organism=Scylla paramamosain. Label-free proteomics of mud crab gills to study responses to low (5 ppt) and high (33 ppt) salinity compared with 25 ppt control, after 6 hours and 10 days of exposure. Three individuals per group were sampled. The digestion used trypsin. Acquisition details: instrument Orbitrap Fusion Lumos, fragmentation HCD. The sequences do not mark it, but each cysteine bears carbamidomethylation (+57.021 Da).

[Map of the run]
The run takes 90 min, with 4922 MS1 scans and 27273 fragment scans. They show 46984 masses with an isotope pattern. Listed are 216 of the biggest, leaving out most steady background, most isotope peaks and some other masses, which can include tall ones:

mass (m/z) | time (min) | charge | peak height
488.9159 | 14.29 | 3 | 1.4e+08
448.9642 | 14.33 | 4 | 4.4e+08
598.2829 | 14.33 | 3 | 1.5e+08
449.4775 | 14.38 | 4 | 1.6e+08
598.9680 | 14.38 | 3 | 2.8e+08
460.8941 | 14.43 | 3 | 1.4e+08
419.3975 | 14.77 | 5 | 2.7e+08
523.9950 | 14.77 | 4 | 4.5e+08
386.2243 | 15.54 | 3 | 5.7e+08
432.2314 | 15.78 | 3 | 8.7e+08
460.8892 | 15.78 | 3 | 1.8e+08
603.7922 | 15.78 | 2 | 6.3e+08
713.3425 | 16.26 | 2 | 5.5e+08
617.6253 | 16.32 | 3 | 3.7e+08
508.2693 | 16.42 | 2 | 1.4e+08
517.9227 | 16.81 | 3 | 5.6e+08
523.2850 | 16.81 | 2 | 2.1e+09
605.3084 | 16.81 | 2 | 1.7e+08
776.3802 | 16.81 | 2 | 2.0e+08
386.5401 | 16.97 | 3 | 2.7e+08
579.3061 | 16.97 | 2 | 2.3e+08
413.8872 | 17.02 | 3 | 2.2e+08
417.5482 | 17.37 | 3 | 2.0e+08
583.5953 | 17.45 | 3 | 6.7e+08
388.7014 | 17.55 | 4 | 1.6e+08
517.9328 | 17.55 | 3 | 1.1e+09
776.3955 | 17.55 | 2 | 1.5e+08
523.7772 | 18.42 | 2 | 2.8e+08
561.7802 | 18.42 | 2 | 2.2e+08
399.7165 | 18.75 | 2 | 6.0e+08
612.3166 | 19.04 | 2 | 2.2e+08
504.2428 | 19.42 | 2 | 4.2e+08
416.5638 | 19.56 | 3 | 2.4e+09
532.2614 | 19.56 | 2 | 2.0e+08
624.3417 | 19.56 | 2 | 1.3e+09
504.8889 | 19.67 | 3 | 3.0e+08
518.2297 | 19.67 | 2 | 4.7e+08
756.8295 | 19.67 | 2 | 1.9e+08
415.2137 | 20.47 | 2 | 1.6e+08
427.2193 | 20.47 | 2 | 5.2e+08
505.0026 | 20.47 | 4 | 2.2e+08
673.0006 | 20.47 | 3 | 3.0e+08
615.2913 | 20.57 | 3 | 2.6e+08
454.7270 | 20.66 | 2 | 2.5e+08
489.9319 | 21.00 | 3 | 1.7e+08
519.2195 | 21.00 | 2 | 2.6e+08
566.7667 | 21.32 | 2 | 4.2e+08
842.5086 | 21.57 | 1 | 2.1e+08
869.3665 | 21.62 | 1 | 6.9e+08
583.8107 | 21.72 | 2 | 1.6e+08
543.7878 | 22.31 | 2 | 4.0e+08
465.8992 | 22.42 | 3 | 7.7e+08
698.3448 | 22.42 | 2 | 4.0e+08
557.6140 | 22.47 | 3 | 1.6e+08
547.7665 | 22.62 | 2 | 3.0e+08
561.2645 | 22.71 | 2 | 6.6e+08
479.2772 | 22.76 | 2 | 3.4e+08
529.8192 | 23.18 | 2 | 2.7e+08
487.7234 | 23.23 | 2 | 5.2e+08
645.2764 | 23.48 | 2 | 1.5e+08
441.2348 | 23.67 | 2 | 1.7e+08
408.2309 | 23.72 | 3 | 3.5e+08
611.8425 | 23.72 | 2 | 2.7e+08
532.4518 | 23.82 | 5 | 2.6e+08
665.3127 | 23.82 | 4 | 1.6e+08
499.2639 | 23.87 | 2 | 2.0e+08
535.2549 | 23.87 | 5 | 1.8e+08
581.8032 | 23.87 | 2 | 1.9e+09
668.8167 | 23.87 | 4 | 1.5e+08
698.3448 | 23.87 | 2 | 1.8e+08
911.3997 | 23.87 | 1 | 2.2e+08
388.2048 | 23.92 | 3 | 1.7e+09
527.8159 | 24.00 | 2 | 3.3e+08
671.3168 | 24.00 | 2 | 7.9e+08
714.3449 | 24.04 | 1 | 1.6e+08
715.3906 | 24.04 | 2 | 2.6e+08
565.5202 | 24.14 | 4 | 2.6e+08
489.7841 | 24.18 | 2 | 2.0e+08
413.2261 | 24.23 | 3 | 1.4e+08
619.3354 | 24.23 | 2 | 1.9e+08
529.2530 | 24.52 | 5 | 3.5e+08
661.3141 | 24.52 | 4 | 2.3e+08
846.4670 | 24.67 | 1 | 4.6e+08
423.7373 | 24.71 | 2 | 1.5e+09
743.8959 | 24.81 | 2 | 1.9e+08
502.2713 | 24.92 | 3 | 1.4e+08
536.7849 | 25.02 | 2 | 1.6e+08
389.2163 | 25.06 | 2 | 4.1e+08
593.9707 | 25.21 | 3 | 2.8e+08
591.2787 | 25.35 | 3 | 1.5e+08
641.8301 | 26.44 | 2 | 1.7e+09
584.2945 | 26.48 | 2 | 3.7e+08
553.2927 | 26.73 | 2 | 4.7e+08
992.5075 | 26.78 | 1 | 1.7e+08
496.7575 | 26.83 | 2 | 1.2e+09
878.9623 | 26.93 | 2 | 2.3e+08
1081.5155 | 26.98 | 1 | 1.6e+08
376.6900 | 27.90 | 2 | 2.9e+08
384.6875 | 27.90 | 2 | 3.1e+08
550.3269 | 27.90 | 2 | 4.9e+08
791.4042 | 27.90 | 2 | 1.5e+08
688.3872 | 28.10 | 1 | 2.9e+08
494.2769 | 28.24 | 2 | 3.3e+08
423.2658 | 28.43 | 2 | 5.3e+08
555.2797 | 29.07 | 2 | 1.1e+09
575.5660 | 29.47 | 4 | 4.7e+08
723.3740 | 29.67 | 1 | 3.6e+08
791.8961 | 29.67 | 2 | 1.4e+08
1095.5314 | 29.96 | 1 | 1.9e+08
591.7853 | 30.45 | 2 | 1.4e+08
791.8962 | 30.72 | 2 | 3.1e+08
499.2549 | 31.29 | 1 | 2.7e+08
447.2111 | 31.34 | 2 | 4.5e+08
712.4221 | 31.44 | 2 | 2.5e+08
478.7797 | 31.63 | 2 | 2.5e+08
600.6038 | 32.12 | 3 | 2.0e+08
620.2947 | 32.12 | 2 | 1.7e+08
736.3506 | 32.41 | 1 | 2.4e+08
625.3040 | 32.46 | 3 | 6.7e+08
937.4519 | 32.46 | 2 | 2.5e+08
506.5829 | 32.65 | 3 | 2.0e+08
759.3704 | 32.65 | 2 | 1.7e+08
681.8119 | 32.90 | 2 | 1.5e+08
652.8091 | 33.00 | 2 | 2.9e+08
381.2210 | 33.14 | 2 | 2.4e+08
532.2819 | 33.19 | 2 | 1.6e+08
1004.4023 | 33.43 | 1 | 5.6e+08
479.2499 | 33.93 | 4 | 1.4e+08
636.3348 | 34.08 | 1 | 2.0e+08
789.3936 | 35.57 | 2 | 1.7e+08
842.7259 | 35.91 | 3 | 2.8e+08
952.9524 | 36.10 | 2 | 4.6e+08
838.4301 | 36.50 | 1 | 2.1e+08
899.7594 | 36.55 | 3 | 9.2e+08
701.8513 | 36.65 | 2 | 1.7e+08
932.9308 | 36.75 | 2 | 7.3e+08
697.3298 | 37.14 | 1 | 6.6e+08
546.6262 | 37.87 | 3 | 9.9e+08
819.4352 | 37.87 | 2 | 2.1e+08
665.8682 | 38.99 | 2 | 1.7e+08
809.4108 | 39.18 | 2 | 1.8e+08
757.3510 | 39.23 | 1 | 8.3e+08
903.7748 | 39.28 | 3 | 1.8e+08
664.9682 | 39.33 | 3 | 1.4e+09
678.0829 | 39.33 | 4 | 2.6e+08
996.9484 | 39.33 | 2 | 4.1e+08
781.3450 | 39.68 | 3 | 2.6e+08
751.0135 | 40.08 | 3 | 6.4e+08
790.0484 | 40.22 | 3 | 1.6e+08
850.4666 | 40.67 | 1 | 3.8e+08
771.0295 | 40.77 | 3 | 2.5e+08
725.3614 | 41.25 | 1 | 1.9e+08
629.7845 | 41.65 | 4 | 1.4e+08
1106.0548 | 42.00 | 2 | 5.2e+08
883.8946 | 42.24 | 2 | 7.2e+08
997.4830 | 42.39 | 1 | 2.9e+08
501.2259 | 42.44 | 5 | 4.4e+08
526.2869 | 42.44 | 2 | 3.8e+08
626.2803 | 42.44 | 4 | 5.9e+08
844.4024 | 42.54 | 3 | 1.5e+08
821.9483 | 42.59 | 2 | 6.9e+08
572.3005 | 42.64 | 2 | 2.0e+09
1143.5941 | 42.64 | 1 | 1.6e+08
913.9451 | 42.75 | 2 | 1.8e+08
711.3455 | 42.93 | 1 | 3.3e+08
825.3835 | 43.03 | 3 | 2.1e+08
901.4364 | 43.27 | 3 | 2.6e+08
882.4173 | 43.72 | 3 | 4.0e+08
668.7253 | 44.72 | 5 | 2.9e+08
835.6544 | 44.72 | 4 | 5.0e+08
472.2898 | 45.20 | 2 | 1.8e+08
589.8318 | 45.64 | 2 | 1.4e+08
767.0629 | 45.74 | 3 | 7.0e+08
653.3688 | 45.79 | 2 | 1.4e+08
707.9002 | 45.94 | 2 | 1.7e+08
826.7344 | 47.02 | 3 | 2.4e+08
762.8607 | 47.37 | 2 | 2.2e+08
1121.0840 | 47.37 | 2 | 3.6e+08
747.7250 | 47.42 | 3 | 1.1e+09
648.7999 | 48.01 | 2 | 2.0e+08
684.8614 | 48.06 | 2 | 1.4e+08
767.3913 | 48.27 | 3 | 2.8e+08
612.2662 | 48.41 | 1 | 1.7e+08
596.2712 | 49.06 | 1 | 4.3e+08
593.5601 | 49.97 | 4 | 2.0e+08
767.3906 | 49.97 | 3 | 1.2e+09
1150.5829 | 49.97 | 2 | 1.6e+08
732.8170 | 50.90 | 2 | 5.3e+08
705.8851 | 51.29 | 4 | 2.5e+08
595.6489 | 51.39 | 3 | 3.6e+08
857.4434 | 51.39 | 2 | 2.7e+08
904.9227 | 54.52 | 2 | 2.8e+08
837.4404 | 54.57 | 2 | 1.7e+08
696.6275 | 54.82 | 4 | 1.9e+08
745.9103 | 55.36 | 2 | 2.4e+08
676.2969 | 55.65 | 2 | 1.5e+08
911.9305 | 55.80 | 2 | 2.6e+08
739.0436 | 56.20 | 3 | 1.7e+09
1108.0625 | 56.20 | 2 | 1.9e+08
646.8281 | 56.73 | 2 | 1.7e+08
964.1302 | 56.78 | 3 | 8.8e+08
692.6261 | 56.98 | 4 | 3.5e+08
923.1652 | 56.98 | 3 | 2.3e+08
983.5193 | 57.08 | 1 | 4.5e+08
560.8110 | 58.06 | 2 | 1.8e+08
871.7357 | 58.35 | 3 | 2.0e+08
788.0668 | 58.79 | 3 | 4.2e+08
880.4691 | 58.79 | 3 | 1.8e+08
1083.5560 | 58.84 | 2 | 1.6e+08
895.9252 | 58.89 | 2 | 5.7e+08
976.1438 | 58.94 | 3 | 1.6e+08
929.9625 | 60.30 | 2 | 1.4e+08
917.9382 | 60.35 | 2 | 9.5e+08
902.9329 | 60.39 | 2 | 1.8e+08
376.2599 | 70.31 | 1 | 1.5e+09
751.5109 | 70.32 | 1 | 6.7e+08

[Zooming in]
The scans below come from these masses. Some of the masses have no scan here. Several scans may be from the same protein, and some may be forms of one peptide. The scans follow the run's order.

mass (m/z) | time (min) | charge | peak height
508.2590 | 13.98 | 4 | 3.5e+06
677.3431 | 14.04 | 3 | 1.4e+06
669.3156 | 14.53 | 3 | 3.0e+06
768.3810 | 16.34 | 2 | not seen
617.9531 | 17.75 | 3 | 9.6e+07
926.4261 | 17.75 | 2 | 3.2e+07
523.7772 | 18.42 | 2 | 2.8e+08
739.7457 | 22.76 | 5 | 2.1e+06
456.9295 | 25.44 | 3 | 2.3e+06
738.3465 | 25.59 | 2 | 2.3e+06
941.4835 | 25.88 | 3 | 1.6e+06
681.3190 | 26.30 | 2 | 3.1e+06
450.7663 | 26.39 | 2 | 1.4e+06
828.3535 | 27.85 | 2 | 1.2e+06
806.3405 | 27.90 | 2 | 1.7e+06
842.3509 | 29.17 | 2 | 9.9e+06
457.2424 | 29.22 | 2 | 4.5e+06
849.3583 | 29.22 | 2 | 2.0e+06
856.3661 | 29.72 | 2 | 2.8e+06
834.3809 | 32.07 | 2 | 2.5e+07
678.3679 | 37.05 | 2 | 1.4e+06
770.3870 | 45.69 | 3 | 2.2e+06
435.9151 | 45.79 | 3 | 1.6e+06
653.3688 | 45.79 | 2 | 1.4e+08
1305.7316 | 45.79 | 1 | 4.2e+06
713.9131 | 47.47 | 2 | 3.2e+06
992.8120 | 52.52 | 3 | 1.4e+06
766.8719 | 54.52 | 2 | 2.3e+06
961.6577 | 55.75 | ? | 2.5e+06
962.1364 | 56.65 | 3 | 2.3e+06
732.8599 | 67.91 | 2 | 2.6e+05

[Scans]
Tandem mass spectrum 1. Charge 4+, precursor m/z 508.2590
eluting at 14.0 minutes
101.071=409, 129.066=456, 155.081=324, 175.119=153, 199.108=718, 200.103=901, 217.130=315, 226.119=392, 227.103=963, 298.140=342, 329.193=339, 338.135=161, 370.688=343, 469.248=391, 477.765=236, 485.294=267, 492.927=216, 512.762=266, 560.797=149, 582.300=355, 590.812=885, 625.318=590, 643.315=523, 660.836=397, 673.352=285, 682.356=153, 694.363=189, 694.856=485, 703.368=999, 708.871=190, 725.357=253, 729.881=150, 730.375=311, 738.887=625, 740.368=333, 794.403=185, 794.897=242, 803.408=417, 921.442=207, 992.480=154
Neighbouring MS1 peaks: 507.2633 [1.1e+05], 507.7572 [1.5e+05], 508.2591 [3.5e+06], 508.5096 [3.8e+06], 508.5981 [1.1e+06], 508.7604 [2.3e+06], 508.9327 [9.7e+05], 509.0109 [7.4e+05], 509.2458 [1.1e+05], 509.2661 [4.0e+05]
Peptide matches: {"GAAQPEAPQPETRPDRPGR": "99%"}
Source protein: Calponin-homology (CH) domain-containing protein (O3P69_019218, A0AAW0SWZ8)
Interpreted peaks: 101.07 is a2; 129.07 is b2; 155.08 is int. PG; 175.12 is y1; 199.11 is int. PE-CO; 200.10 is b3; 226.12 is int. QP; 227.10 is int. PE; 298.14 is int. PEA; 329.19 is y3; 469.25 is y12^3+; 477.77 is y8^2+; 485.29 is y4; 492.93 is y13^3+; 590.81 is y10^2+; 694.36 is y12-H2O^2+; 694.86 is y12-NH3^2+; 703.37 is y12^2+; 729.88 is y13-H2O^2+; 730.38 is y13-NH3^2+; 738.89 is y13^2+; 794.40 is y14-H2O^2+; 794.90 is y14-NH3^2+; 803.41 is y14^2+

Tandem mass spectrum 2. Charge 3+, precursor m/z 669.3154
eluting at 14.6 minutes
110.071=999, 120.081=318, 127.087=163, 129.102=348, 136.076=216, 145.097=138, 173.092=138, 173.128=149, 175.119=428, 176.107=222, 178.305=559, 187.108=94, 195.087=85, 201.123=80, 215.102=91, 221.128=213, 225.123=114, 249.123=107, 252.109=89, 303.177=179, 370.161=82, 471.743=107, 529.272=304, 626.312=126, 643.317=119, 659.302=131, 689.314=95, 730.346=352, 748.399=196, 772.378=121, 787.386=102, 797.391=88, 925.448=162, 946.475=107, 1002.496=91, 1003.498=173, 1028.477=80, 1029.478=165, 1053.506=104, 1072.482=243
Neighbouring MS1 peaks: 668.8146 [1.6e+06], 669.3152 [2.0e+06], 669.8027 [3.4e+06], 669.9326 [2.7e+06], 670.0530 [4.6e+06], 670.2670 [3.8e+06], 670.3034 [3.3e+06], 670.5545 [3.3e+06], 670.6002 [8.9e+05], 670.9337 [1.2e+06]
Peptide matches: {"ATVDVVDDHQQEQHVER selected as M+1": "80%"}
Source protein: Class II aldolase/adducin N-terminal domain-containing protein (O3P69_017612, A0AAW0TXE0), if the peptide is right
Interpreted peaks: 110.07 is immonium H; 145.10 is a2; 173.09 is b2; 175.12 is y1; 797.39 is y6; 925.45 is y7; 1053.51 is y8

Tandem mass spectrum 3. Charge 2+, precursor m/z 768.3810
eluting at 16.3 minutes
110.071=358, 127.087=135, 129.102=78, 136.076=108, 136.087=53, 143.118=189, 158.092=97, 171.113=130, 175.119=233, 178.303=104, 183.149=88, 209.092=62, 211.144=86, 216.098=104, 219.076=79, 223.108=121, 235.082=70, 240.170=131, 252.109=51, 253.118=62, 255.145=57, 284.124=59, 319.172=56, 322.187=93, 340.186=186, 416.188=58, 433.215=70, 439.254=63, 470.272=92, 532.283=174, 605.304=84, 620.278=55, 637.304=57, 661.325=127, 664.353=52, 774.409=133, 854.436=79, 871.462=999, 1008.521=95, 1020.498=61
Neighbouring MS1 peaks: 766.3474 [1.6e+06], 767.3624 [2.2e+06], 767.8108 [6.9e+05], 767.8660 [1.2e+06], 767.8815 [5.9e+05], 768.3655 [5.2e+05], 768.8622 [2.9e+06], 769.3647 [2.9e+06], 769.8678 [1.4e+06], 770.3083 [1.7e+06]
Peptide matches: {"AVENNHPLEVNSGR": "99%"}
Source protein: Tyrosinase copper-binding domain-containing protein (O3P69_004987, A0AAW0UCQ1)
Interpreted peaks: 110.07 is immonium H; 143.12 is a2; 158.09 is y1-NH3; 171.11 is b2; 175.12 is y1; 183.15 is int. PL-CO; 211.14 is int. PL; 252.11 is int. NH; 319.17 is y3; 340.19 is int. PLE; 416.19 is y4-NH3; 433.22 is y4; 439.25 is int. PLEV; 532.28 is y5; 661.33 is y6; 774.41 is y7; 854.44 is y8-NH3; 871.46 is y8; 1008.52 is y9

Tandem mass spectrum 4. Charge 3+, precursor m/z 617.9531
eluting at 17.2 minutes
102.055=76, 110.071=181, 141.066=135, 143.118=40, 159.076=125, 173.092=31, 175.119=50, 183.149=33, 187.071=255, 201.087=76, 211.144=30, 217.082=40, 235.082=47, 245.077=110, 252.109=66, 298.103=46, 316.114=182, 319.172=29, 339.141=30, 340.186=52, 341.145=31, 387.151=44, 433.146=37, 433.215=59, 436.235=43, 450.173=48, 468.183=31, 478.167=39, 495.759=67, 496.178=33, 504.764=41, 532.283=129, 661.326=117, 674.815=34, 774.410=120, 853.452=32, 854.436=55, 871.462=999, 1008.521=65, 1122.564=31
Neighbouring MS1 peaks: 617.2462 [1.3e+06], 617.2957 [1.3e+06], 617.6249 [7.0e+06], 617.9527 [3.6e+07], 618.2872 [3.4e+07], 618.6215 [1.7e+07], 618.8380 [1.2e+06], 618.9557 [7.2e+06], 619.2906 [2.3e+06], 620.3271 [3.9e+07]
Compared with scan 3, this peptide measures about 316.09 Da heavier. Recurring here: scan 3's y1, y3, y4, y5, y6, y7, y8 and y9.
Peptide matches: {"ADEAVEN[+0.9840]NHPLEVNSGR": "85%", "ADEAVENN[+0.9840]HPLEVNSGR": "10%"}
Localization is not certain.
Source protein: Tyrosinase copper-binding domain-containing protein (O3P69_004987, A0AAW0UCQ1)
Interpreted peaks (top candidate): 102.06 is immonium E; 110.07 is immonium H; 159.08 is a2; 173.09 is int. EA-CO; 175.12 is y1; 183.15 is int. PL-CO; 187.07 is b2; 201.09 is int. EA; 211.14 is int. PL; 217.08 is int. DE-CO; 245.08 is int. DE; 252.11 is int. NH; 298.10 is b3-H2O; 316.11 is b3; 319.17 is y3; 340.19 is int. PLE; 387.15 is b4; 433.22 is y4; 436.24 is y8^2+; 495.76 is y9-H2O^2+; 496.18 is int. EN[+0.9840]NH; 504.76 is y9^2+; 532.28 is y5; 661.33 is y6; 674.82 is y12-H2O^2+; 774.41 is y7; 853.45 is y8-H2O; 854.44 is y8-NH3; 871.46 is y8; 1008.52 is y9; 1122.56 is y10

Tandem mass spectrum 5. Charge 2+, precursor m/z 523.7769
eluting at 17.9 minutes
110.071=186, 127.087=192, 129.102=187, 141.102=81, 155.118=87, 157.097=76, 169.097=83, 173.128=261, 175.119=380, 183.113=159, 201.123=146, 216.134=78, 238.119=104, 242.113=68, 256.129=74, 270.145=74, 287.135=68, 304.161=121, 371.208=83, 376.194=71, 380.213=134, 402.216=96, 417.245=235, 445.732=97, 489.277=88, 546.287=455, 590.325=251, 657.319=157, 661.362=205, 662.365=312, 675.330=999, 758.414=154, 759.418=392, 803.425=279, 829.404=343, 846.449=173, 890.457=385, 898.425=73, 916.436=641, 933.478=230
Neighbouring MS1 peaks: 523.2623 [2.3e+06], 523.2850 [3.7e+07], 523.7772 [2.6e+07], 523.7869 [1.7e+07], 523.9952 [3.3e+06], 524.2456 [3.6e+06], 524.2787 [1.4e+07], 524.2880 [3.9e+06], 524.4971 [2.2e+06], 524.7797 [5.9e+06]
Peptide matches: {"LEKELEER selected as M+1": "80%"}
Interpreted peaks: 175.12 is y1; 287.14 is y2-NH3; 304.16 is y2; 402.22 is y6^2+; 546.29 is y4; 657.32 is y5-H2O; 675.33 is y5; 803.43 is y6

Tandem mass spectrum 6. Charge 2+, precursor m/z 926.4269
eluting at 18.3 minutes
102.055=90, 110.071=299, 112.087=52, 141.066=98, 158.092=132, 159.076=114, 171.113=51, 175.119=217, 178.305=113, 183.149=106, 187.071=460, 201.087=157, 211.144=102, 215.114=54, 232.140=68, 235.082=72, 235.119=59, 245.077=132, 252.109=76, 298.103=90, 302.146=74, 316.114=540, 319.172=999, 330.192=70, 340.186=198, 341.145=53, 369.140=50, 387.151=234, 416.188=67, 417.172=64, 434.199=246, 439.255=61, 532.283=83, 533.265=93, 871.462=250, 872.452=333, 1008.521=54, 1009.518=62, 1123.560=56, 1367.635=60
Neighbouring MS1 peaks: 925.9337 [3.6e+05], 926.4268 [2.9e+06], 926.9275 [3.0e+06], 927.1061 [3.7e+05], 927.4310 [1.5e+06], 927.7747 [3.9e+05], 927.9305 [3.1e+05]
Same neutral mass as scan 4, at another charge. A modification may sit on another residue here, which would move the fragments between the two sites. Shared peaks include scan 4's b2, b3, b4, y1 and y3.
Peptide matches: {"ADEAVENNHPLEVN[+0.9840]SGR": "90%", "ADEAVENN[+0.9840]HPLEVNSGR": "5%"}
Localization is not certain.
Source protein: Tyrosinase copper-binding domain-containing protein (O3P69_004987, A0AAW0UCQ1)
Interpreted peaks (top candidate): 102.06 is immonium E; 110.07 is immonium H; 112.09 is immonium R-NH3; 158.09 is y1-NH3; 159.08 is a2; 171.11 is int. AV; 175.12 is y1; 183.15 is int. PL-CO; 187.07 is b2; 201.09 is int. EA; 211.14 is int. PL; 215.11 is y2-NH3; 232.14 is y2; 235.12 is int. HP; 245.08 is int. DE; 252.11 is int. NH; 298.10 is b3-H2O; 302.15 is y3-NH3; 316.11 is b3; 319.17 is y3; 340.19 is int. PLE; 369.14 is b4-H2O; 387.15 is b4; 416.19 is y4-H2O; 417.17 is y4-NH3; 434.20 is y4; 439.26 is int. PLEV; 533.27 is y5; 872.45 is y8

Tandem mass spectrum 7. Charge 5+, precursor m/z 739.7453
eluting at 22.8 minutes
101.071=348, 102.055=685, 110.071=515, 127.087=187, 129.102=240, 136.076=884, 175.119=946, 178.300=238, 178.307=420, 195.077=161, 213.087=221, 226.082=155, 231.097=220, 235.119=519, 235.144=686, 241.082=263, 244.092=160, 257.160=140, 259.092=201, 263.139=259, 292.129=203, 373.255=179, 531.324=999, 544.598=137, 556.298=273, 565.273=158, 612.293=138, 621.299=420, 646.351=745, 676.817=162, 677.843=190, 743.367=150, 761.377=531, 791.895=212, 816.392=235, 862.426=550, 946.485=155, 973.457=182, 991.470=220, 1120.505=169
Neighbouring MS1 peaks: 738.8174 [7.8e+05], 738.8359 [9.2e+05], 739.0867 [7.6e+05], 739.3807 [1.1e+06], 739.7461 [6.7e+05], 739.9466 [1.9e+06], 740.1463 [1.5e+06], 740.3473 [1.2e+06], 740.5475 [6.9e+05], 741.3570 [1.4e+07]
Peptide matches: {"VYQPHALHPHGAGHEILDENETEEETDDGTVVR": "90%"}
Source protein: Calponin-homology (CH) domain-containing protein (O3P69_019218, A0AAW0SWZ8)
Interpreted peaks: 101.07 is immonium Q; 102.06 is immonium E; 110.07 is immonium H; 136.08 is immonium Y; 175.12 is y1; 213.09 is int. ET-H2O; 226.08 is int. EN-H2O; 231.10 is int. ET; 235.12 is int. PH; 235.14 is a2; 241.08 is int. EE-H2O; 244.09 is int. EN; 257.16 is y2-NH3; 259.09 is int. EE; 263.14 is b2; 292.13 is int. YQ; 373.26 is y3; 531.32 is y5; 544.60 is b15^3+; 556.30 is int. PHALH; 646.35 is y6; 743.37 is y7-H2O; 761.38 is y7; 816.39 is b15^2+; 862.43 is y8; 946.49 is b8; 973.46 is y9-H2O; 991.47 is y9; 1120.51 is y10

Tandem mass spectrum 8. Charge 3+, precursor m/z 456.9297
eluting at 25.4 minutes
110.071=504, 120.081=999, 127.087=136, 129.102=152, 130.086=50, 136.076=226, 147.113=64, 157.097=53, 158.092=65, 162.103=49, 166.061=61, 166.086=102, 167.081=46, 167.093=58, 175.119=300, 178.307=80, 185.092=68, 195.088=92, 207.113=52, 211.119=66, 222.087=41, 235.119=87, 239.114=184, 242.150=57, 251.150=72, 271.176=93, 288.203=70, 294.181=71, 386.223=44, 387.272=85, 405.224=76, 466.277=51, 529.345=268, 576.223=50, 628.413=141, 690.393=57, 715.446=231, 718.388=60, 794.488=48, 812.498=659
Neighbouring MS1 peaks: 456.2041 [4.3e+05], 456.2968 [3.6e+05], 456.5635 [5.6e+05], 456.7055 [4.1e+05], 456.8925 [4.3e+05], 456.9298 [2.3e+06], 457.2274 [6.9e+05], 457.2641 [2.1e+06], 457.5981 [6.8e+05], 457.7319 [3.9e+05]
Peptide matches: {"FK[+43.0058]THPSVAAVLR": "85%", "[+43.0058]-FKTHPSVAAVLR": "5%"}
Localization is not certain.
Source protein: Electron transfer flavoprotein-ubiquinone oxidoreductase (O3P69_019131, A0AAW0SVH7)
Interpreted peaks (top candidate): 110.07 is immonium H; 120.08 is immonium F; 157.10 is int. PS-CO; 158.09 is y1-NH3; 167.08 is int. PS-H2O; 175.12 is y1; 185.09 is int. PS; 211.12 is int. TH-CO; 235.12 is int. HP; 239.11 is int. TH; 242.15 is int. VAA; 271.18 is y2-NH3; 288.20 is y2; 387.27 is y3; 466.28 is y9-H2O^2+; 529.35 is y5; 628.41 is y6; 715.45 is y7; 794.49 is y8-H2O; 812.50 is y8

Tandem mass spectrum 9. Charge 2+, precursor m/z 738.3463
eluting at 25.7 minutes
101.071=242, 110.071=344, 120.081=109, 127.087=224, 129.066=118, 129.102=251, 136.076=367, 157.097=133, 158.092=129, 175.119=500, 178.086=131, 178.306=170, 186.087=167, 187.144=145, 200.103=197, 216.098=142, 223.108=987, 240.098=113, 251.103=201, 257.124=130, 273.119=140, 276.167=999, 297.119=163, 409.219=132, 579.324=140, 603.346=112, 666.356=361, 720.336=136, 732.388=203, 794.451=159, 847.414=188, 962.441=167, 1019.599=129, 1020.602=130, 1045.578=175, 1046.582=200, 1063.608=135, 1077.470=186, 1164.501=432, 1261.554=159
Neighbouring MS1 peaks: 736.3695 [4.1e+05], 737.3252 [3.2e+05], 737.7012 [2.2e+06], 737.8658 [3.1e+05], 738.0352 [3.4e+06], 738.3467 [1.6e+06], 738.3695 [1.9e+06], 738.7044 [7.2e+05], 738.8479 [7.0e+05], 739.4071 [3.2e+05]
Peptide matches: {"ITPSDDDEVLDTR": "99%"}
Source protein: Calponin-homology (CH) domain-containing protein (O3P69_019218, A0AAW0SWZ8)
Interpreted peaks: 158.09 is y1-NH3; 175.12 is y1; 187.14 is a2; 276.17 is y2; 603.35 is y5; 732.39 is y6; 847.41 is y7; 962.44 is y8; 1077.47 is y9; 1164.50 is y10; 1261.55 is y11

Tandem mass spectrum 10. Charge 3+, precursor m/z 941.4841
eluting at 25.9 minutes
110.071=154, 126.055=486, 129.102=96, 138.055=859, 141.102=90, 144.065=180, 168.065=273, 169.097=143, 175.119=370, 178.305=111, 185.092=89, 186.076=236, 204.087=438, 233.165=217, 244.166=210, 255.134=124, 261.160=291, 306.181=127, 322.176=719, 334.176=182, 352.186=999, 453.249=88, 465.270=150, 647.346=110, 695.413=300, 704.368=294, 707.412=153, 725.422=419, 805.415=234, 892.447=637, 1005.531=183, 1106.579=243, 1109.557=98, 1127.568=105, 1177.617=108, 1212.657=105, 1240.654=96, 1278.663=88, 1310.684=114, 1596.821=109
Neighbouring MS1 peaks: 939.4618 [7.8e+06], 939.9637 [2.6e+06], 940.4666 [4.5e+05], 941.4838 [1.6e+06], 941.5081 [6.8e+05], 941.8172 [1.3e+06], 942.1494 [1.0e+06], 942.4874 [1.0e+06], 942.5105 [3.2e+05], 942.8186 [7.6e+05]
Peptide matches: no confident match

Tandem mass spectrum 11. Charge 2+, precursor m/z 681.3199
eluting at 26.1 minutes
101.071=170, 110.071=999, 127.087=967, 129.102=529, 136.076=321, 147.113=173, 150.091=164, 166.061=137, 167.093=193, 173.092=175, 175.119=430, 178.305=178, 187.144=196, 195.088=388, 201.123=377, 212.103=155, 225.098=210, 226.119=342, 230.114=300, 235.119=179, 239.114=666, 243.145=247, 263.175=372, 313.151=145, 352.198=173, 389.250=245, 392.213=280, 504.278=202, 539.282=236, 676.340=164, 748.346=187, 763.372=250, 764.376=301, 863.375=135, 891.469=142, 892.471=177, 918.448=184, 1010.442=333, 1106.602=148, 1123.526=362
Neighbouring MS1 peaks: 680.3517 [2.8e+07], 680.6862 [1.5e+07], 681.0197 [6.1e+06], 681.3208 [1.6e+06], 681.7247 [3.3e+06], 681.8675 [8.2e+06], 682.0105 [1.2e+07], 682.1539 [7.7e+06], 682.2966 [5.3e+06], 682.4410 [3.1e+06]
Peptide matches: {"THLFDEDDITR": "99%"}
Source protein: Class II aldolase/adducin N-terminal domain-containing protein (O3P69_017612, A0AAW0TXE0)
Interpreted peaks: 110.07 is immonium H; 175.12 is y1; 239.11 is b2; 352.20 is b3; 389.25 is y3; 504.28 is y4; 748.35 is y6; 863.38 is y7; 1010.44 is y8; 1123.53 is y9

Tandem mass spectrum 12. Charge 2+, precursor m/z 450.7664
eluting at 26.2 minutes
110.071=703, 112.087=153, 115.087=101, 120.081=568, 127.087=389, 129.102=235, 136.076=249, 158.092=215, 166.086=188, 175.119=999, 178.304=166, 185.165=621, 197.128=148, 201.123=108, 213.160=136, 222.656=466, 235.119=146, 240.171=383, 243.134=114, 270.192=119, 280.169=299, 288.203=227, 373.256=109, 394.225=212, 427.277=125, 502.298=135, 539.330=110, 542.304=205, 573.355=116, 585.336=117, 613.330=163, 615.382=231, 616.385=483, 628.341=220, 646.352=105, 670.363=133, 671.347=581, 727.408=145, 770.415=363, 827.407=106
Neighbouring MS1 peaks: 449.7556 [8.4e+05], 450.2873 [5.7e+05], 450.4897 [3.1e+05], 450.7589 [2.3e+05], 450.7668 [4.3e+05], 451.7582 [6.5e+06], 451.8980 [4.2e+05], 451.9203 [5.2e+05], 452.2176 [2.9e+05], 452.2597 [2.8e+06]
Peptide matches: {"VLEDRLR": "60%", "LVEDRLR": "15%"}
These differ by one swap of neighbours.
Source protein: E3 ubiquitin-protein ligase CHFR (O3P69_004041, A0AAW0UEY2), if the peptide is right
Interpreted peaks (top candidate): 112.09 is immonium R-NH3; 158.09 is y1-NH3; 175.12 is y1; 185.17 is a2; 213.16 is b2; 270.19 is y2-H2O; 280.17 is y4^2+; 288.20 is y2; 427.28 is y3-NH3; 542.30 is y4-NH3; 585.34 is a5; 613.33 is b5; 670.36 is y5-H2O; 671.35 is y5-NH3

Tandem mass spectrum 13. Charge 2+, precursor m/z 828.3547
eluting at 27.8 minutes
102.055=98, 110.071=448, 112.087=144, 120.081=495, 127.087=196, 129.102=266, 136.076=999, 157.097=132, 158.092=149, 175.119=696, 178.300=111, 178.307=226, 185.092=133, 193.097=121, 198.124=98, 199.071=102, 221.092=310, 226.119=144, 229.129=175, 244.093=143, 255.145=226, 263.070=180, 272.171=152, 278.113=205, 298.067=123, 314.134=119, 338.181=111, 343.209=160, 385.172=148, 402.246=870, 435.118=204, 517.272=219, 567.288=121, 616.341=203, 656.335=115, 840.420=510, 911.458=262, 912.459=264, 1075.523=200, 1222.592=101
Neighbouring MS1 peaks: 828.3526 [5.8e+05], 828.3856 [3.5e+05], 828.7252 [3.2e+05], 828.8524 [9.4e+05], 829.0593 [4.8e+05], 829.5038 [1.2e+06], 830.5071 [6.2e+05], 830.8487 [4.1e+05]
Peptide matches: {"M[+15.9949]DGDFYAPSPSEAPR": "99%"}
Source protein: Titin-like (O3P69_009309, A0AAW0TCK5)
Interpreted peaks: 102.06 is immonium E; 112.09 is immonium R-NH3; 120.08 is immonium F; 136.08 is immonium Y; 157.10 is int. PS-CO; 158.09 is y1-NH3; 175.12 is y1; 185.09 is int. PS; 199.07 is b2-CH4SO; 255.15 is y2-NH3; 263.07 is b2; 272.17 is y2; 314.13 is int. PSE; 343.21 is y3; 385.17 is int. PSEA; 435.12 is b4; 656.34 is y6; 840.42 is y8; 911.46 is y9; 912.46 is y9 isotope
Apparently also in the isolation window: YGGEFPTRPDNKNFEDVDGVAR, charge 3, m/z 828.39; its peaks: 221.09 is b2; 278.11 is b3; 402.25 is y4; 517.27 is y5; 616.34 is y6

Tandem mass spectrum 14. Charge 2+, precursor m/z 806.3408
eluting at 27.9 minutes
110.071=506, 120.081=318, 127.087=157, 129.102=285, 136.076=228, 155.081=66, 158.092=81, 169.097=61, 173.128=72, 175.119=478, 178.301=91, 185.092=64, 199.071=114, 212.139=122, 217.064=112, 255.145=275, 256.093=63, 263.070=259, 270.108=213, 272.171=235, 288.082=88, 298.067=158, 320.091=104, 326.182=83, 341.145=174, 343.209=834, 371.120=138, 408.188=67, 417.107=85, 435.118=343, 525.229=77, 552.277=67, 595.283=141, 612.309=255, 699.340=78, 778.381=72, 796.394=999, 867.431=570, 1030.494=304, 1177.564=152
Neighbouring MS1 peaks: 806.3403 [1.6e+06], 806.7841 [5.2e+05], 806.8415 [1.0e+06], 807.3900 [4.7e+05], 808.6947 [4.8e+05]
Peptide matches: {"M[+15.9949]DGDFYAPSPGDAPR": "99%"}
Source protein: Titin-like (O3P69_009309, A0AAW0TCK5)
Interpreted peaks: 120.08 is immonium F; 127.09 is int. PG-CO; 136.08 is immonium Y; 155.08 is int. PG; 158.09 is y1-NH3; 169.10 is int. AP; 175.12 is y1; 185.09 is int. PS; 199.07 is b2-CH4SO; 255.15 is y2-NH3; 256.09 is b3-CH4SO; 263.07 is b2; 270.11 is int. PGD; 272.17 is y2; 288.08 is int. DGD; 320.09 is b3; 326.18 is y3-NH3; 341.15 is int. PGDA; 343.21 is y3; 371.12 is b4-CH4SO; 417.11 is b4-H2O; 435.12 is b4; 525.23 is int. PSPGDA; 595.28 is y6-NH3; 612.31 is y6; 699.34 is y7; 778.38 is y8-H2O; 796.39 is y8; 867.43 is y9; 1030.49 is y10; 1177.56 is y11

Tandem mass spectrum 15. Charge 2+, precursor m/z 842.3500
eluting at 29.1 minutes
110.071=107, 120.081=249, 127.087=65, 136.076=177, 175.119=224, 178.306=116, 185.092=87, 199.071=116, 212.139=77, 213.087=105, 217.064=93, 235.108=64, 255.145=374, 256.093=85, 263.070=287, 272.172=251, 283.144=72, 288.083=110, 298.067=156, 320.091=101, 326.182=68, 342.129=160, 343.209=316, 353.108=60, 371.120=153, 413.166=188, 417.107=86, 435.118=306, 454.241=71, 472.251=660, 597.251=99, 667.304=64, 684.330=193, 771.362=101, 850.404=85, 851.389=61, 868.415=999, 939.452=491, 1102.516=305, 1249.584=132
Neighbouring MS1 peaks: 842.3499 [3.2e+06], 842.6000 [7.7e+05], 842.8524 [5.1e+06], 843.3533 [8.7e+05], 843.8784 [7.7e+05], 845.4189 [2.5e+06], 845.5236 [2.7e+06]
Peptide matches: {"M[+15.9949]DGDFYAPSPDEAPR": "99%"}
Source protein: Titin-like (O3P69_009309, A0AAW0TCK5)
Interpreted peaks: 120.08 is immonium F; 136.08 is immonium Y; 175.12 is y1; 185.09 is int. PS; 199.07 is b2-CH4SO; 213.09 is int. PD; 235.11 is int. YA; 255.15 is y2-NH3; 256.09 is b3-CH4SO; 263.07 is b2; 272.17 is y2; 288.08 is int. DGD; 320.09 is b3; 326.18 is y3-NH3; 342.13 is int. PDE; 343.21 is y3; 371.12 is b4-CH4SO; 413.17 is int. PDEA; 417.11 is b4-H2O; 435.12 is b4; 454.24 is y4-H2O; 472.25 is y4; 597.25 is int. PSPDEA; 667.30 is y6-NH3; 684.33 is y6; 771.36 is y7; 850.40 is y8-H2O; 851.39 is y8-NH3; 868.42 is y8; 939.45 is y9; 1102.52 is y10; 1249.58 is y11

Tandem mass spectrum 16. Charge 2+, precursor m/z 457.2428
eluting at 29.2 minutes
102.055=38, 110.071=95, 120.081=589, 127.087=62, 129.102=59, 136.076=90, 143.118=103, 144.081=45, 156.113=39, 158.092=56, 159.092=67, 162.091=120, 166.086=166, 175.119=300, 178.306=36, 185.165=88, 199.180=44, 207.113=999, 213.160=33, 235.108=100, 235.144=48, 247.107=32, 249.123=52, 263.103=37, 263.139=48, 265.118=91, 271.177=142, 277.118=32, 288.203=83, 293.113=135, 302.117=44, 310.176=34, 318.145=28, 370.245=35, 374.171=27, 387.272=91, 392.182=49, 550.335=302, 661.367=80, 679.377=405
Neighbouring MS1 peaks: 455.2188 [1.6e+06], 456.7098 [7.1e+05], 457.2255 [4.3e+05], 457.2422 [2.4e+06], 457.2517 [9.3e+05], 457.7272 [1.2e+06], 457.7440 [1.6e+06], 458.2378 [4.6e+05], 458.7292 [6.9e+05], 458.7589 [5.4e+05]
Peptide matches: {"SFEYVIR": "99%"}
Source protein: Calponin-homology (CH) domain-containing protein (O3P69_019218, A0AAW0SWZ8)
Interpreted peaks: 102.06 is immonium E; 120.08 is immonium F; 136.08 is immonium Y; 158.09 is y1-NH3; 175.12 is y1; 185.17 is int. VI-CO; 207.11 is a2; 213.16 is int. VI; 235.11 is b2; 235.14 is int. YV-CO; 249.12 is int. FE-CO; 263.14 is int. YV; 265.12 is int. EY-CO; 271.18 is y2-NH3; 277.12 is int. FE; 288.20 is y2; 293.11 is int. EY; 370.25 is y3-NH3; 374.17 is int. EYV-H2O; 387.27 is y3; 392.18 is int. EYV; 550.34 is y4; 661.37 is y5-H2O; 679.38 is y5

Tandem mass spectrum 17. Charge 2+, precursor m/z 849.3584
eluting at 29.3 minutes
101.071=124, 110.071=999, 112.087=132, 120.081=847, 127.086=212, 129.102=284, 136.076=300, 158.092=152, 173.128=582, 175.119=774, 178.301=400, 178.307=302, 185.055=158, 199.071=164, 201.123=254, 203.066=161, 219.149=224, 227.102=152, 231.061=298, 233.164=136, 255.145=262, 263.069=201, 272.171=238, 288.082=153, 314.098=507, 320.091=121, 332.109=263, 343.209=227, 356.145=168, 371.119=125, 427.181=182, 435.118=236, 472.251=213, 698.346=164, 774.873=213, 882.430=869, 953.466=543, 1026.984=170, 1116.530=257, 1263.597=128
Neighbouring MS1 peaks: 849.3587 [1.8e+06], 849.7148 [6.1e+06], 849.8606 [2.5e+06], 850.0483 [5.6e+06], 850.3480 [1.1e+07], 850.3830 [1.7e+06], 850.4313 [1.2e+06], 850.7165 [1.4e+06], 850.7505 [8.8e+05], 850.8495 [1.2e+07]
Peptide matches: {"M[+15.9949]DGDFYAPSPEEAPR": "99%"}
Source protein: Titin-like (O3P69_009309, A0AAW0TCK5)
Interpreted peaks: 112.09 is immonium R-NH3; 120.08 is immonium F; 136.08 is immonium Y; 158.09 is y1-NH3; 175.12 is y1; 199.07 is b2-CH4SO; 227.10 is int. PE; 255.15 is y2-NH3; 263.07 is b2; 272.17 is y2; 288.08 is int. DGD; 320.09 is b3; 343.21 is y3; 356.15 is int. PEE; 371.12 is b4-CH4SO; 427.18 is int. PEEA; 435.12 is b4; 472.25 is y4; 698.35 is y6; 882.43 is y8; 953.47 is y9; 1116.53 is y10; 1263.60 is y11

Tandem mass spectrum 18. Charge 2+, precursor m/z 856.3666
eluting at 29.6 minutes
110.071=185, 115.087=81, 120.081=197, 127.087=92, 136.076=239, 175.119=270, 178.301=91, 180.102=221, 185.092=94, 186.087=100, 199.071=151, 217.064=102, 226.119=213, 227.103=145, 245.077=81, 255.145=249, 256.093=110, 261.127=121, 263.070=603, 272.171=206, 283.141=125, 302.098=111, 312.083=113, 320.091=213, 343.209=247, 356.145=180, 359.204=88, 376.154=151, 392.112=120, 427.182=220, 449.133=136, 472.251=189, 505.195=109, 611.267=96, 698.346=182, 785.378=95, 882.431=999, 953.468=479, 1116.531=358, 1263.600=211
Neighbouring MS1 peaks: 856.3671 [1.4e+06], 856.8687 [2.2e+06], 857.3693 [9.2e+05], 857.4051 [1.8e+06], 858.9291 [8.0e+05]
Peptide matches: {"M[+15.9949]DGEFYAPSPEEAPR": "99%"}
Source protein: Titin-like (O3P69_009309, A0AAW0TCK5)
Interpreted peaks: 120.08 is immonium F; 136.08 is immonium Y; 175.12 is y1; 185.09 is int. PS; 199.07 is b2-CH4SO; 227.10 is int. PE; 255.15 is y2-NH3; 256.09 is b3-CH4SO; 263.07 is b2; 272.17 is y2; 302.10 is int. DGE; 320.09 is b3; 343.21 is y3; 356.15 is int. PEE; 427.18 is int. PEEA; 449.13 is b4; 472.25 is y4; 611.27 is int. PSPEEA; 698.35 is y6; 785.38 is y7; 882.43 is y8; 953.47 is y9; 1116.53 is y10; 1263.60 is y11

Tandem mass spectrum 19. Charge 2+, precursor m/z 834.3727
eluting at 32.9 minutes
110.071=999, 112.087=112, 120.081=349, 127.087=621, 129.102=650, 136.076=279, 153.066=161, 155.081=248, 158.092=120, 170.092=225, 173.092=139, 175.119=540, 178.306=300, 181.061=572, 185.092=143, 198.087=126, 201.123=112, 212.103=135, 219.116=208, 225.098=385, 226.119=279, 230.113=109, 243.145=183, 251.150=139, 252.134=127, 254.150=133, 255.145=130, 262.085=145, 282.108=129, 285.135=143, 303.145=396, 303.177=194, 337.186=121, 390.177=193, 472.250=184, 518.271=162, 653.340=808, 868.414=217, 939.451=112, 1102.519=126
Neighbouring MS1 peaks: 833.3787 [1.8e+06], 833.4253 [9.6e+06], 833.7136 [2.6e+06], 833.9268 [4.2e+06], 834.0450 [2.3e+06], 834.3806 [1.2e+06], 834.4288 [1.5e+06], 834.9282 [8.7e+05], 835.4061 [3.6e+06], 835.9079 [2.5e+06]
Peptide matches: {"M[+15.9949]VGDFYAPSPDEAPR": "90%"}
Source protein: Titin-like (O3P69_009309, A0AAW0TCK5)
Interpreted peaks: 112.09 is immonium R-NH3; 120.08 is immonium F; 136.08 is immonium Y; 158.09 is y1-NH3; 175.12 is y1; 219.12 is a2; 255.15 is y2-NH3; 472.25 is y4; 868.41 is y8; 939.45 is y9; 1102.52 is y10

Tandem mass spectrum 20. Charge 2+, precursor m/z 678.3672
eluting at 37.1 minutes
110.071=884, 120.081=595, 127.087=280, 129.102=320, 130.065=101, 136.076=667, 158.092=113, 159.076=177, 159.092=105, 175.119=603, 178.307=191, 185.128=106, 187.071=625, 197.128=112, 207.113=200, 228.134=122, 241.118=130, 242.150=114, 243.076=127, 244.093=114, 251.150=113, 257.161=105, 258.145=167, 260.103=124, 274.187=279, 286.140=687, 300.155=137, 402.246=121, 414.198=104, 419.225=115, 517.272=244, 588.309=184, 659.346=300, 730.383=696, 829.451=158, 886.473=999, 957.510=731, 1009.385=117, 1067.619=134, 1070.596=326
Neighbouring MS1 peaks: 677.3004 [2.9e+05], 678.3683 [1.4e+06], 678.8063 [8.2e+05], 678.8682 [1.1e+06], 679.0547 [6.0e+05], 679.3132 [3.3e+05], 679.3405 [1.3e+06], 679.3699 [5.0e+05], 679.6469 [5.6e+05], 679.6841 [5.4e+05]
Peptide matches: {"DAVLAGVAAAGGEVR": "99%"}
Source protein: Phosphoacetylglucosamine mutase (O3P69_000323, A0AAW0UXD3)
Interpreted peaks: 158.09 is y1-NH3; 159.08 is a2; 175.12 is y1; 185.13 is int. LA; 187.07 is b2; 228.13 is int. AGV; 242.15 is int. LAG; 244.09 is int. GGE; 257.16 is y2-NH3; 258.15 is a3; 274.19 is y2; 286.14 is b3; 517.27 is y5; 588.31 is y6; 659.35 is y7; 730.38 is y8; 829.45 is y9; 886.47 is y10; 957.51 is y11; 1070.60 is y12

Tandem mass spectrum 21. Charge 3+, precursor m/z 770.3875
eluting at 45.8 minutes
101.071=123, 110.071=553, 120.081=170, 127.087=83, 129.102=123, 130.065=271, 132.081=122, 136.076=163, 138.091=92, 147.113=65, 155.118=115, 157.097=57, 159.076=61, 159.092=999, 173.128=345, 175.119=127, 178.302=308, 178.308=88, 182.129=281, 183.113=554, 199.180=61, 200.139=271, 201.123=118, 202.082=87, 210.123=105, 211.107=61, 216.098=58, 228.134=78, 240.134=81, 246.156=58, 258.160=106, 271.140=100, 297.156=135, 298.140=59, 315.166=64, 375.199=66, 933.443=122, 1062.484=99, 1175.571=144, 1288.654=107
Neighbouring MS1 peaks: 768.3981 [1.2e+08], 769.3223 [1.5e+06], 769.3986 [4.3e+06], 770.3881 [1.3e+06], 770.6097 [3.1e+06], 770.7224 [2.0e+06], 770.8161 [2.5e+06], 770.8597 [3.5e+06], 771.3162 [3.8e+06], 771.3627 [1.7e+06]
Peptide matches: {"VGNISAGPTSHLLEGVTWDEAR": "90%"}
Source protein: Class II aldolase/adducin N-terminal domain-containing protein (O3P69_017612, A0AAW0TXE0)
Interpreted peaks: 110.07 is immonium H; 129.10 is a2; 157.10 is b2; 159.09 is immonium W; 175.12 is y1; 216.10 is int. SAG; 246.16 is y2; 271.14 is b3; 297.16 is int. NIS-H2O; 315.17 is int. NIS; 375.20 is y3; 933.44 is y8; 1062.48 is y9; 1175.57 is y10; 1288.65 is y11

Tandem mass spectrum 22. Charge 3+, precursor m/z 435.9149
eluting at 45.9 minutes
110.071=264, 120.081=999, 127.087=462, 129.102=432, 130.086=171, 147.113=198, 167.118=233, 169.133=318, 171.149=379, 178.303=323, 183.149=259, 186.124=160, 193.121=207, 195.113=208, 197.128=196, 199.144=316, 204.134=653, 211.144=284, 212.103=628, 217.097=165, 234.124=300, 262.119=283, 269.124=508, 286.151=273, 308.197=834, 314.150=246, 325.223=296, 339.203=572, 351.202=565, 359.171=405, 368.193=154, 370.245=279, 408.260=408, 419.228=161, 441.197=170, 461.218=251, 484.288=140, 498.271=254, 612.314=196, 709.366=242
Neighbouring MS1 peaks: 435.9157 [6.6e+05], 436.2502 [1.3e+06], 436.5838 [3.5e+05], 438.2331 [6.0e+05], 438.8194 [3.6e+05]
Peptide matches: {"VVK[+43.0058]NLPNFFGK": "85%"}
Source protein: Tyrosinase copper-binding domain-containing protein (O3P69_004987, A0AAW0UCQ1)
Interpreted peaks: 120.08 is immonium F; 129.10 is y1-H2O; 130.09 is y1-NH3; 147.11 is y1; 171.15 is a2; 186.12 is y2-H2O; 199.14 is b2; 204.13 is y2; 339.20 is b6-NH3^2+; 351.20 is y3; 359.17 is int. PNF; 370.25 is b3; 484.29 is b4; 498.27 is y4; 612.31 is y5; 709.37 is y6

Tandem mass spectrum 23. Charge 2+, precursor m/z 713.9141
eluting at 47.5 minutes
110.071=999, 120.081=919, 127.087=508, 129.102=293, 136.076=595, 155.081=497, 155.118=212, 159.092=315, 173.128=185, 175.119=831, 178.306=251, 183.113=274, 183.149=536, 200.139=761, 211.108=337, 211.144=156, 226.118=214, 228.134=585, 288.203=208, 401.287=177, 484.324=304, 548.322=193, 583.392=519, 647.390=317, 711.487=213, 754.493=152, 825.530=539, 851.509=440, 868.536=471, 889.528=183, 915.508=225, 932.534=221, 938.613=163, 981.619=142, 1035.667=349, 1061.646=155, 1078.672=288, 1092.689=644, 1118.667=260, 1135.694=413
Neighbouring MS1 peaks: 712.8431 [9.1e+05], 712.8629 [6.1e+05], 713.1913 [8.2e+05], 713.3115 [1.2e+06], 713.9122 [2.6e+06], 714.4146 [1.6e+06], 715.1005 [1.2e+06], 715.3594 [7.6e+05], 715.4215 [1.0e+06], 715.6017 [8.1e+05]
Peptide matches: {"NLGPINK[+43.0058]VM[+15.9949]LLR": "90%"}
Source protein: Class II aldolase/adducin N-terminal domain-containing protein (O3P69_017612, A0AAW0TXE0)
Interpreted peaks: 175.12 is y1; 200.14 is a2; 211.11 is b2-NH3; 228.13 is b2; 288.20 is y2; 401.29 is y3; 484.32 is y4-CH4SO; 548.32 is y4; 583.39 is y5-CH4SO; 647.39 is y5; 754.49 is y6-CH4SO; 868.54 is y7-CH4SO; 915.51 is y7-NH3; 932.53 is y7; 981.62 is y8-CH4SO; 1078.67 is y9-CH4SO; 1135.69 is y10-CH4SO

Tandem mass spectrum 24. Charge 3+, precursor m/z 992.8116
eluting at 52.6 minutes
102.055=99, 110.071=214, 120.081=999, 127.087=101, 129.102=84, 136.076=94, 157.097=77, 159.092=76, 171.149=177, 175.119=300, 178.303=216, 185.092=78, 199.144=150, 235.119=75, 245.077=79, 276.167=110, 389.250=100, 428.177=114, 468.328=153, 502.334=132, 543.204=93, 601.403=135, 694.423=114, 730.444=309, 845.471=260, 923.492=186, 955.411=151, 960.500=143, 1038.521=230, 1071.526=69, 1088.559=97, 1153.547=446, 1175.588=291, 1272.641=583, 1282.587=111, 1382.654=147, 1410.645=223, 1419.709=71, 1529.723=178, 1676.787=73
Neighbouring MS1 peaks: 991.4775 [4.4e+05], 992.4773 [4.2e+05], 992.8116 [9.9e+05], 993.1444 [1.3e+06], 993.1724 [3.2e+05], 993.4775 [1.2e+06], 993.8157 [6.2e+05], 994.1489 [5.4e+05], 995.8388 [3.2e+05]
Peptide matches: {"VVIRPEGGDDDEAGFFPSQDDEVLLTR": "99%"}
Source protein: Calponin-homology (CH) domain-containing protein (O3P69_019218, A0AAW0SWZ8)
Interpreted peaks: 102.06 is immonium E; 120.08 is immonium F; 157.10 is int. PS-CO; 171.15 is a2; 175.12 is y1; 185.09 is int. PS; 199.14 is b2; 245.08 is int. DE; 276.17 is y2; 389.25 is y3; 428.18 is int. PSQD; 468.33 is b4; 502.33 is y4; 543.20 is int. PSQDD; 601.40 is y5; 694.42 is b6; 730.44 is y6; 845.47 is y7; 923.49 is b9; 960.50 is y8; 1038.52 is b10; 1071.53 is y9-NH3; 1088.56 is y9; 1153.55 is b11; 1175.59 is y10; 1272.64 is y11; 1282.59 is b12; 1382.65 is a14; 1410.65 is b14; 1419.71 is y12

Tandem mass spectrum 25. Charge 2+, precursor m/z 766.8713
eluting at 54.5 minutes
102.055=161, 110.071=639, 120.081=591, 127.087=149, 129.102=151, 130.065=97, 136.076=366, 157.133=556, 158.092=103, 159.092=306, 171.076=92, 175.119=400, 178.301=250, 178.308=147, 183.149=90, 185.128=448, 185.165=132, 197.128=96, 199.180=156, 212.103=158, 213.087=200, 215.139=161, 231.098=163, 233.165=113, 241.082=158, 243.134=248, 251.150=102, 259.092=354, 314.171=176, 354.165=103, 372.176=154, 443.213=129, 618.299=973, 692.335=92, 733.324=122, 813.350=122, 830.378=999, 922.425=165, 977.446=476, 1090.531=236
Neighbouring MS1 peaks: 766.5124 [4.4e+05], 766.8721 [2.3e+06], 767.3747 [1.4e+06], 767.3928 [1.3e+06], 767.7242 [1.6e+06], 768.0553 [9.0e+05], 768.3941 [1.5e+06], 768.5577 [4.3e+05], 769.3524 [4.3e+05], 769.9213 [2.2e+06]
Peptide matches: {"ALEELFPDWQER": "99%"}
Source protein: Electron transfer flavoprotein-ubiquinone oxidoreductase (O3P69_019131, A0AAW0SVH7)
Interpreted peaks: 102.06 is immonium E; 120.08 is immonium F; 157.13 is a2; 158.09 is y1-NH3; 159.09 is immonium W; 175.12 is y1; 185.13 is b2; 213.09 is int. PD; 215.14 is int. LE-CO; 231.10 is int. EE-CO; 241.08 is int. EE-H2O; 243.13 is int. LE; 259.09 is int. EE; 314.17 is b3; 354.17 is int. LEE-H2O; 372.18 is int. LEE; 443.21 is b4; 618.30 is y4; 733.32 is y5; 813.35 is y6-NH3; 830.38 is y6; 977.45 is y7; 1090.53 is y8

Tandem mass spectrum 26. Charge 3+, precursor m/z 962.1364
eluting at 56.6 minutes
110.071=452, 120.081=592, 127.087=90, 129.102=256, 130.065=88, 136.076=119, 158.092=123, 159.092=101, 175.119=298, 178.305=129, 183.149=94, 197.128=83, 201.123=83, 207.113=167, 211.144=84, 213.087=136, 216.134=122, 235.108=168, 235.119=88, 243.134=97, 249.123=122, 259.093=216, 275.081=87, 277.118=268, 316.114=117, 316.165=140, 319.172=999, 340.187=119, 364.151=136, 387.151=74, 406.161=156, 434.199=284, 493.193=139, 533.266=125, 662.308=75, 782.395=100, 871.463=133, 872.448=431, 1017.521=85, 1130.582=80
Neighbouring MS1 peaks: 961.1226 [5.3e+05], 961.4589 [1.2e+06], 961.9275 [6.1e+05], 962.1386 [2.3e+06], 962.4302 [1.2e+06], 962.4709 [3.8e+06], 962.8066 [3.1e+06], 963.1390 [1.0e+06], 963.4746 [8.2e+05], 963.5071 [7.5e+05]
Against scan 6, this peptide measures about 1032.55 Da heavier. Recurring here: that scan's y1, y3, y4, y5 and y8.
Peptide matches: {"VSFEELISKADEAVENNHPLEVN[+0.9840]SGR": "60%"}
Source protein: Tyrosinase copper-binding domain-containing protein (O3P69_004987, A0AAW0UCQ1), if the peptide is right
Interpreted peaks: 110.07 is immonium H; 120.08 is immonium F; 158.09 is y1-NH3; 175.12 is y1; 183.15 is int. PL-CO; 201.12 is int. IS; 207.11 is int. SF-CO; 211.14 is int. PL; 216.13 is int. SK; 235.11 is int. SF; 235.12 is int. HP; 243.13 is int. EL; 249.12 is int. FE-CO; 259.09 is int. EE; 277.12 is int. FE; 316.11 is int. ADE; 316.17 is b3-H2O; 319.17 is y3; 340.19 is int. PLE; 364.15 is int. SFE; 387.15 is int. ADEA; 406.16 is int. FEE; 434.20 is y4; 493.19 is int. SFEE; 533.27 is y5; 662.31 is y6; 872.45 is y8

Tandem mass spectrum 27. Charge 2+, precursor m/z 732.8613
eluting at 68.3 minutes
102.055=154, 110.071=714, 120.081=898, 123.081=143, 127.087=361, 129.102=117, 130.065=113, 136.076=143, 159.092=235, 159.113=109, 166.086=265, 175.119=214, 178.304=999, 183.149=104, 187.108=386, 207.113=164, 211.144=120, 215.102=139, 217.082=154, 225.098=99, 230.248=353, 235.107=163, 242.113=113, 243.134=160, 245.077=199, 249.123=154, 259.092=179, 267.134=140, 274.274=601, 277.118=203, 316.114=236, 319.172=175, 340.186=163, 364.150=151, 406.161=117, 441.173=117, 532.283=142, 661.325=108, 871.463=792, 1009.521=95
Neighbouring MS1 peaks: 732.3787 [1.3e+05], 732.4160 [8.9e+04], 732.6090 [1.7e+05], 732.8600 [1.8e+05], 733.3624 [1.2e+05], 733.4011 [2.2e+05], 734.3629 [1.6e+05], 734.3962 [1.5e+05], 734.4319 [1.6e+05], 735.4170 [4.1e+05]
Against scan 3, this peptide measures about 71.04 Da lighter. The peaks in common include that scan's y1, y3, y5, y6 and y8.
Peptide matches: {"VENNHPLEVNSGR": "75%"}
Source protein: Tyrosinase copper-binding domain-containing protein (O3P69_004987, A0AAW0UCQ1), if the peptide is right
Interpreted peaks: 102.06 is immonium E; 110.07 is immonium H; 175.12 is y1; 319.17 is y3; 340.19 is int. PLE; 532.28 is y5; 661.33 is y6; 871.46 is y8

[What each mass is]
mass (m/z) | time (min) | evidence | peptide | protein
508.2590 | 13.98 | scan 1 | GAAQPEAPQPETRPDRPGR | Calponin-homology (CH) domain-containing protein (A0AAW0SWZ8)
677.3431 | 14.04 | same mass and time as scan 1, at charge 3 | GAAQPEAPQPETRPDRPGR | Calponin-homology (CH) domain-containing protein (A0AAW0SWZ8)
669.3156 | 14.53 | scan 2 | ATVDVVDDHQQEQHVER selected as M+1 (uncertain) | Class II aldolase/adducin N-terminal domain-containing protein (A0AAW0TXE0), if the peptide is right
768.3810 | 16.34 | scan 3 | AVENNHPLEVNSGR | Tyrosinase copper-binding domain-containing protein (A0AAW0UCQ1)
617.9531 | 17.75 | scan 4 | ADEAVEN[+0.9840]NHPLEVNSGR (site uncertain) | Tyrosinase copper-binding domain-containing protein (A0AAW0UCQ1)
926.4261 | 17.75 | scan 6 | ADEAVENNHPLEVN[+0.9840]SGR (site uncertain) | Tyrosinase copper-binding domain-containing protein (A0AAW0UCQ1)
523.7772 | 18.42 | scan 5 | LEKELEER selected as M+1 (uncertain) | -
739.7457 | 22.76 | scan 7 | VYQPHALHPHGAGHEILDENETEEETDDGTVVR | Calponin-homology (CH) domain-containing protein (A0AAW0SWZ8)
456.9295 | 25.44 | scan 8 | FK[+43.0058]THPSVAAVLR (site uncertain) | Electron transfer flavoprotein-ubiquinone oxidoreductase (A0AAW0SVH7)
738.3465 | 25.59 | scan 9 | ITPSDDDEVLDTR | Calponin-homology (CH) domain-containing protein (A0AAW0SWZ8)
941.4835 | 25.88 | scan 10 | unlabelled | -
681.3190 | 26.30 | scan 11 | THLFDEDDITR | Class II aldolase/adducin N-terminal domain-containing protein (A0AAW0TXE0)
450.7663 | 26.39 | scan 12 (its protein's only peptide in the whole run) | VLEDRLR (uncertain) | E3 ubiquitin-protein ligase CHFR (A0AAW0UEY2), if the peptide is right (rests on one peptide)
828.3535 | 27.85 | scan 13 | M[+15.9949]DGDFYAPSPSEAPR | Titin-like (A0AAW0TCK5)
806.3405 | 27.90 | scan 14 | M[+15.9949]DGDFYAPSPGDAPR | Titin-like (A0AAW0TCK5)
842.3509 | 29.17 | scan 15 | M[+15.9949]DGDFYAPSPDEAPR | Titin-like (A0AAW0TCK5)
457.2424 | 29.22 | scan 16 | SFEYVIR | Calponin-homology (CH) domain-containing protein (A0AAW0SWZ8)
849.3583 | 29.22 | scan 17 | M[+15.9949]DGDFYAPSPEEAPR | Titin-like (A0AAW0TCK5)
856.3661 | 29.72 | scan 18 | M[+15.9949]DGEFYAPSPEEAPR | Titin-like (A0AAW0TCK5)
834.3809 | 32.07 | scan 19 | M[+15.9949]VGDFYAPSPDEAPR | Titin-like (A0AAW0TCK5)
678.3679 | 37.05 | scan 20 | DAVLAGVAAAGGEVR | Phosphoacetylglucosamine mutase (A0AAW0UXD3)
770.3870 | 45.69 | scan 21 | VGNISAGPTSHLLEGVTWDEAR | Class II aldolase/adducin N-terminal domain-containing protein (A0AAW0TXE0)
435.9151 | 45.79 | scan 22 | VVK[+43.0058]NLPNFFGK | Tyrosinase copper-binding domain-containing protein (A0AAW0UCQ1)
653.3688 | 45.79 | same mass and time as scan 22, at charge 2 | VVK[+43.0058]NLPNFFGK | Tyrosinase copper-binding domain-containing protein (A0AAW0UCQ1)
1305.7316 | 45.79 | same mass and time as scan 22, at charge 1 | VVK[+43.0058]NLPNFFGK | Tyrosinase copper-binding domain-containing protein (A0AAW0UCQ1)
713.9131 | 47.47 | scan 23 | NLGPINK[+43.0058]VM[+15.9949]LLR | Class II aldolase/adducin N-terminal domain-containing protein (A0AAW0TXE0)
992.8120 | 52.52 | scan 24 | VVIRPEGGDDDEAGFFPSQDDEVLLTR | Calponin-homology (CH) domain-containing protein (A0AAW0SWZ8)
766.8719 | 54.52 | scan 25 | ALEELFPDWQER | Electron transfer flavoprotein-ubiquinone oxidoreductase (A0AAW0SVH7)
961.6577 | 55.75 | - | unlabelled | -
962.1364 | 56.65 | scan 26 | VSFEELISKADEAVENNHPLEVN[+0.9840]SGR (uncertain) | Tyrosinase copper-binding domain-containing protein (A0AAW0UCQ1), if the peptide is right
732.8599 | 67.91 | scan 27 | VENNHPLEVNSGR (uncertain) | Tyrosinase copper-binding domain-containing protein (A0AAW0UCQ1), if the peptide is right

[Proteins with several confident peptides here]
- Scans 1, 7, 9, 16 and 24: 5 peptides of Calponin-homology (CH) domain-containing protein (O3P69_019218, A0AAW0SWZ8). These scans cover residues 594-606, 696-702, 828-860, 1024-1050 and 1988-2006 of its 3357 residues.
- Scans 3, 4, 6 and 22: 3 peptides of Tyrosinase copper-binding domain-containing protein (O3P69_004987, A0AAW0UCQ1). These scans cover residues 553-569 and 644-654 of its 664 residues. Scans 26 and 27 may belong here too.
- Scans 8 and 25: 2 peptides of Electron transfer flavoprotein-ubiquinone oxidoreductase (O3P69_019131, A0AAW0SVH7). These scans cover residues 150-161 and 370-381 of its 643 residues.
- Scans 11, 21 and 23: 3 peptides of Class II aldolase/adducin N-terminal domain-containing protein (O3P69_017612, A0AAW0TXE0). These scans cover residues 279-290, 420-430 and 519-540 of its 898 residues. Scan 2 may belong here too.
- Scans 13, 14, 15, 17, 18 and 19: 6 peptides of Titin-like (O3P69_009309, A0AAW0TCK5). These scans cover residues 1494-1508, 1726-1740, 1843-1857, 2191-2205, 2365-2379 and 2598-2612 of its 3518 residues.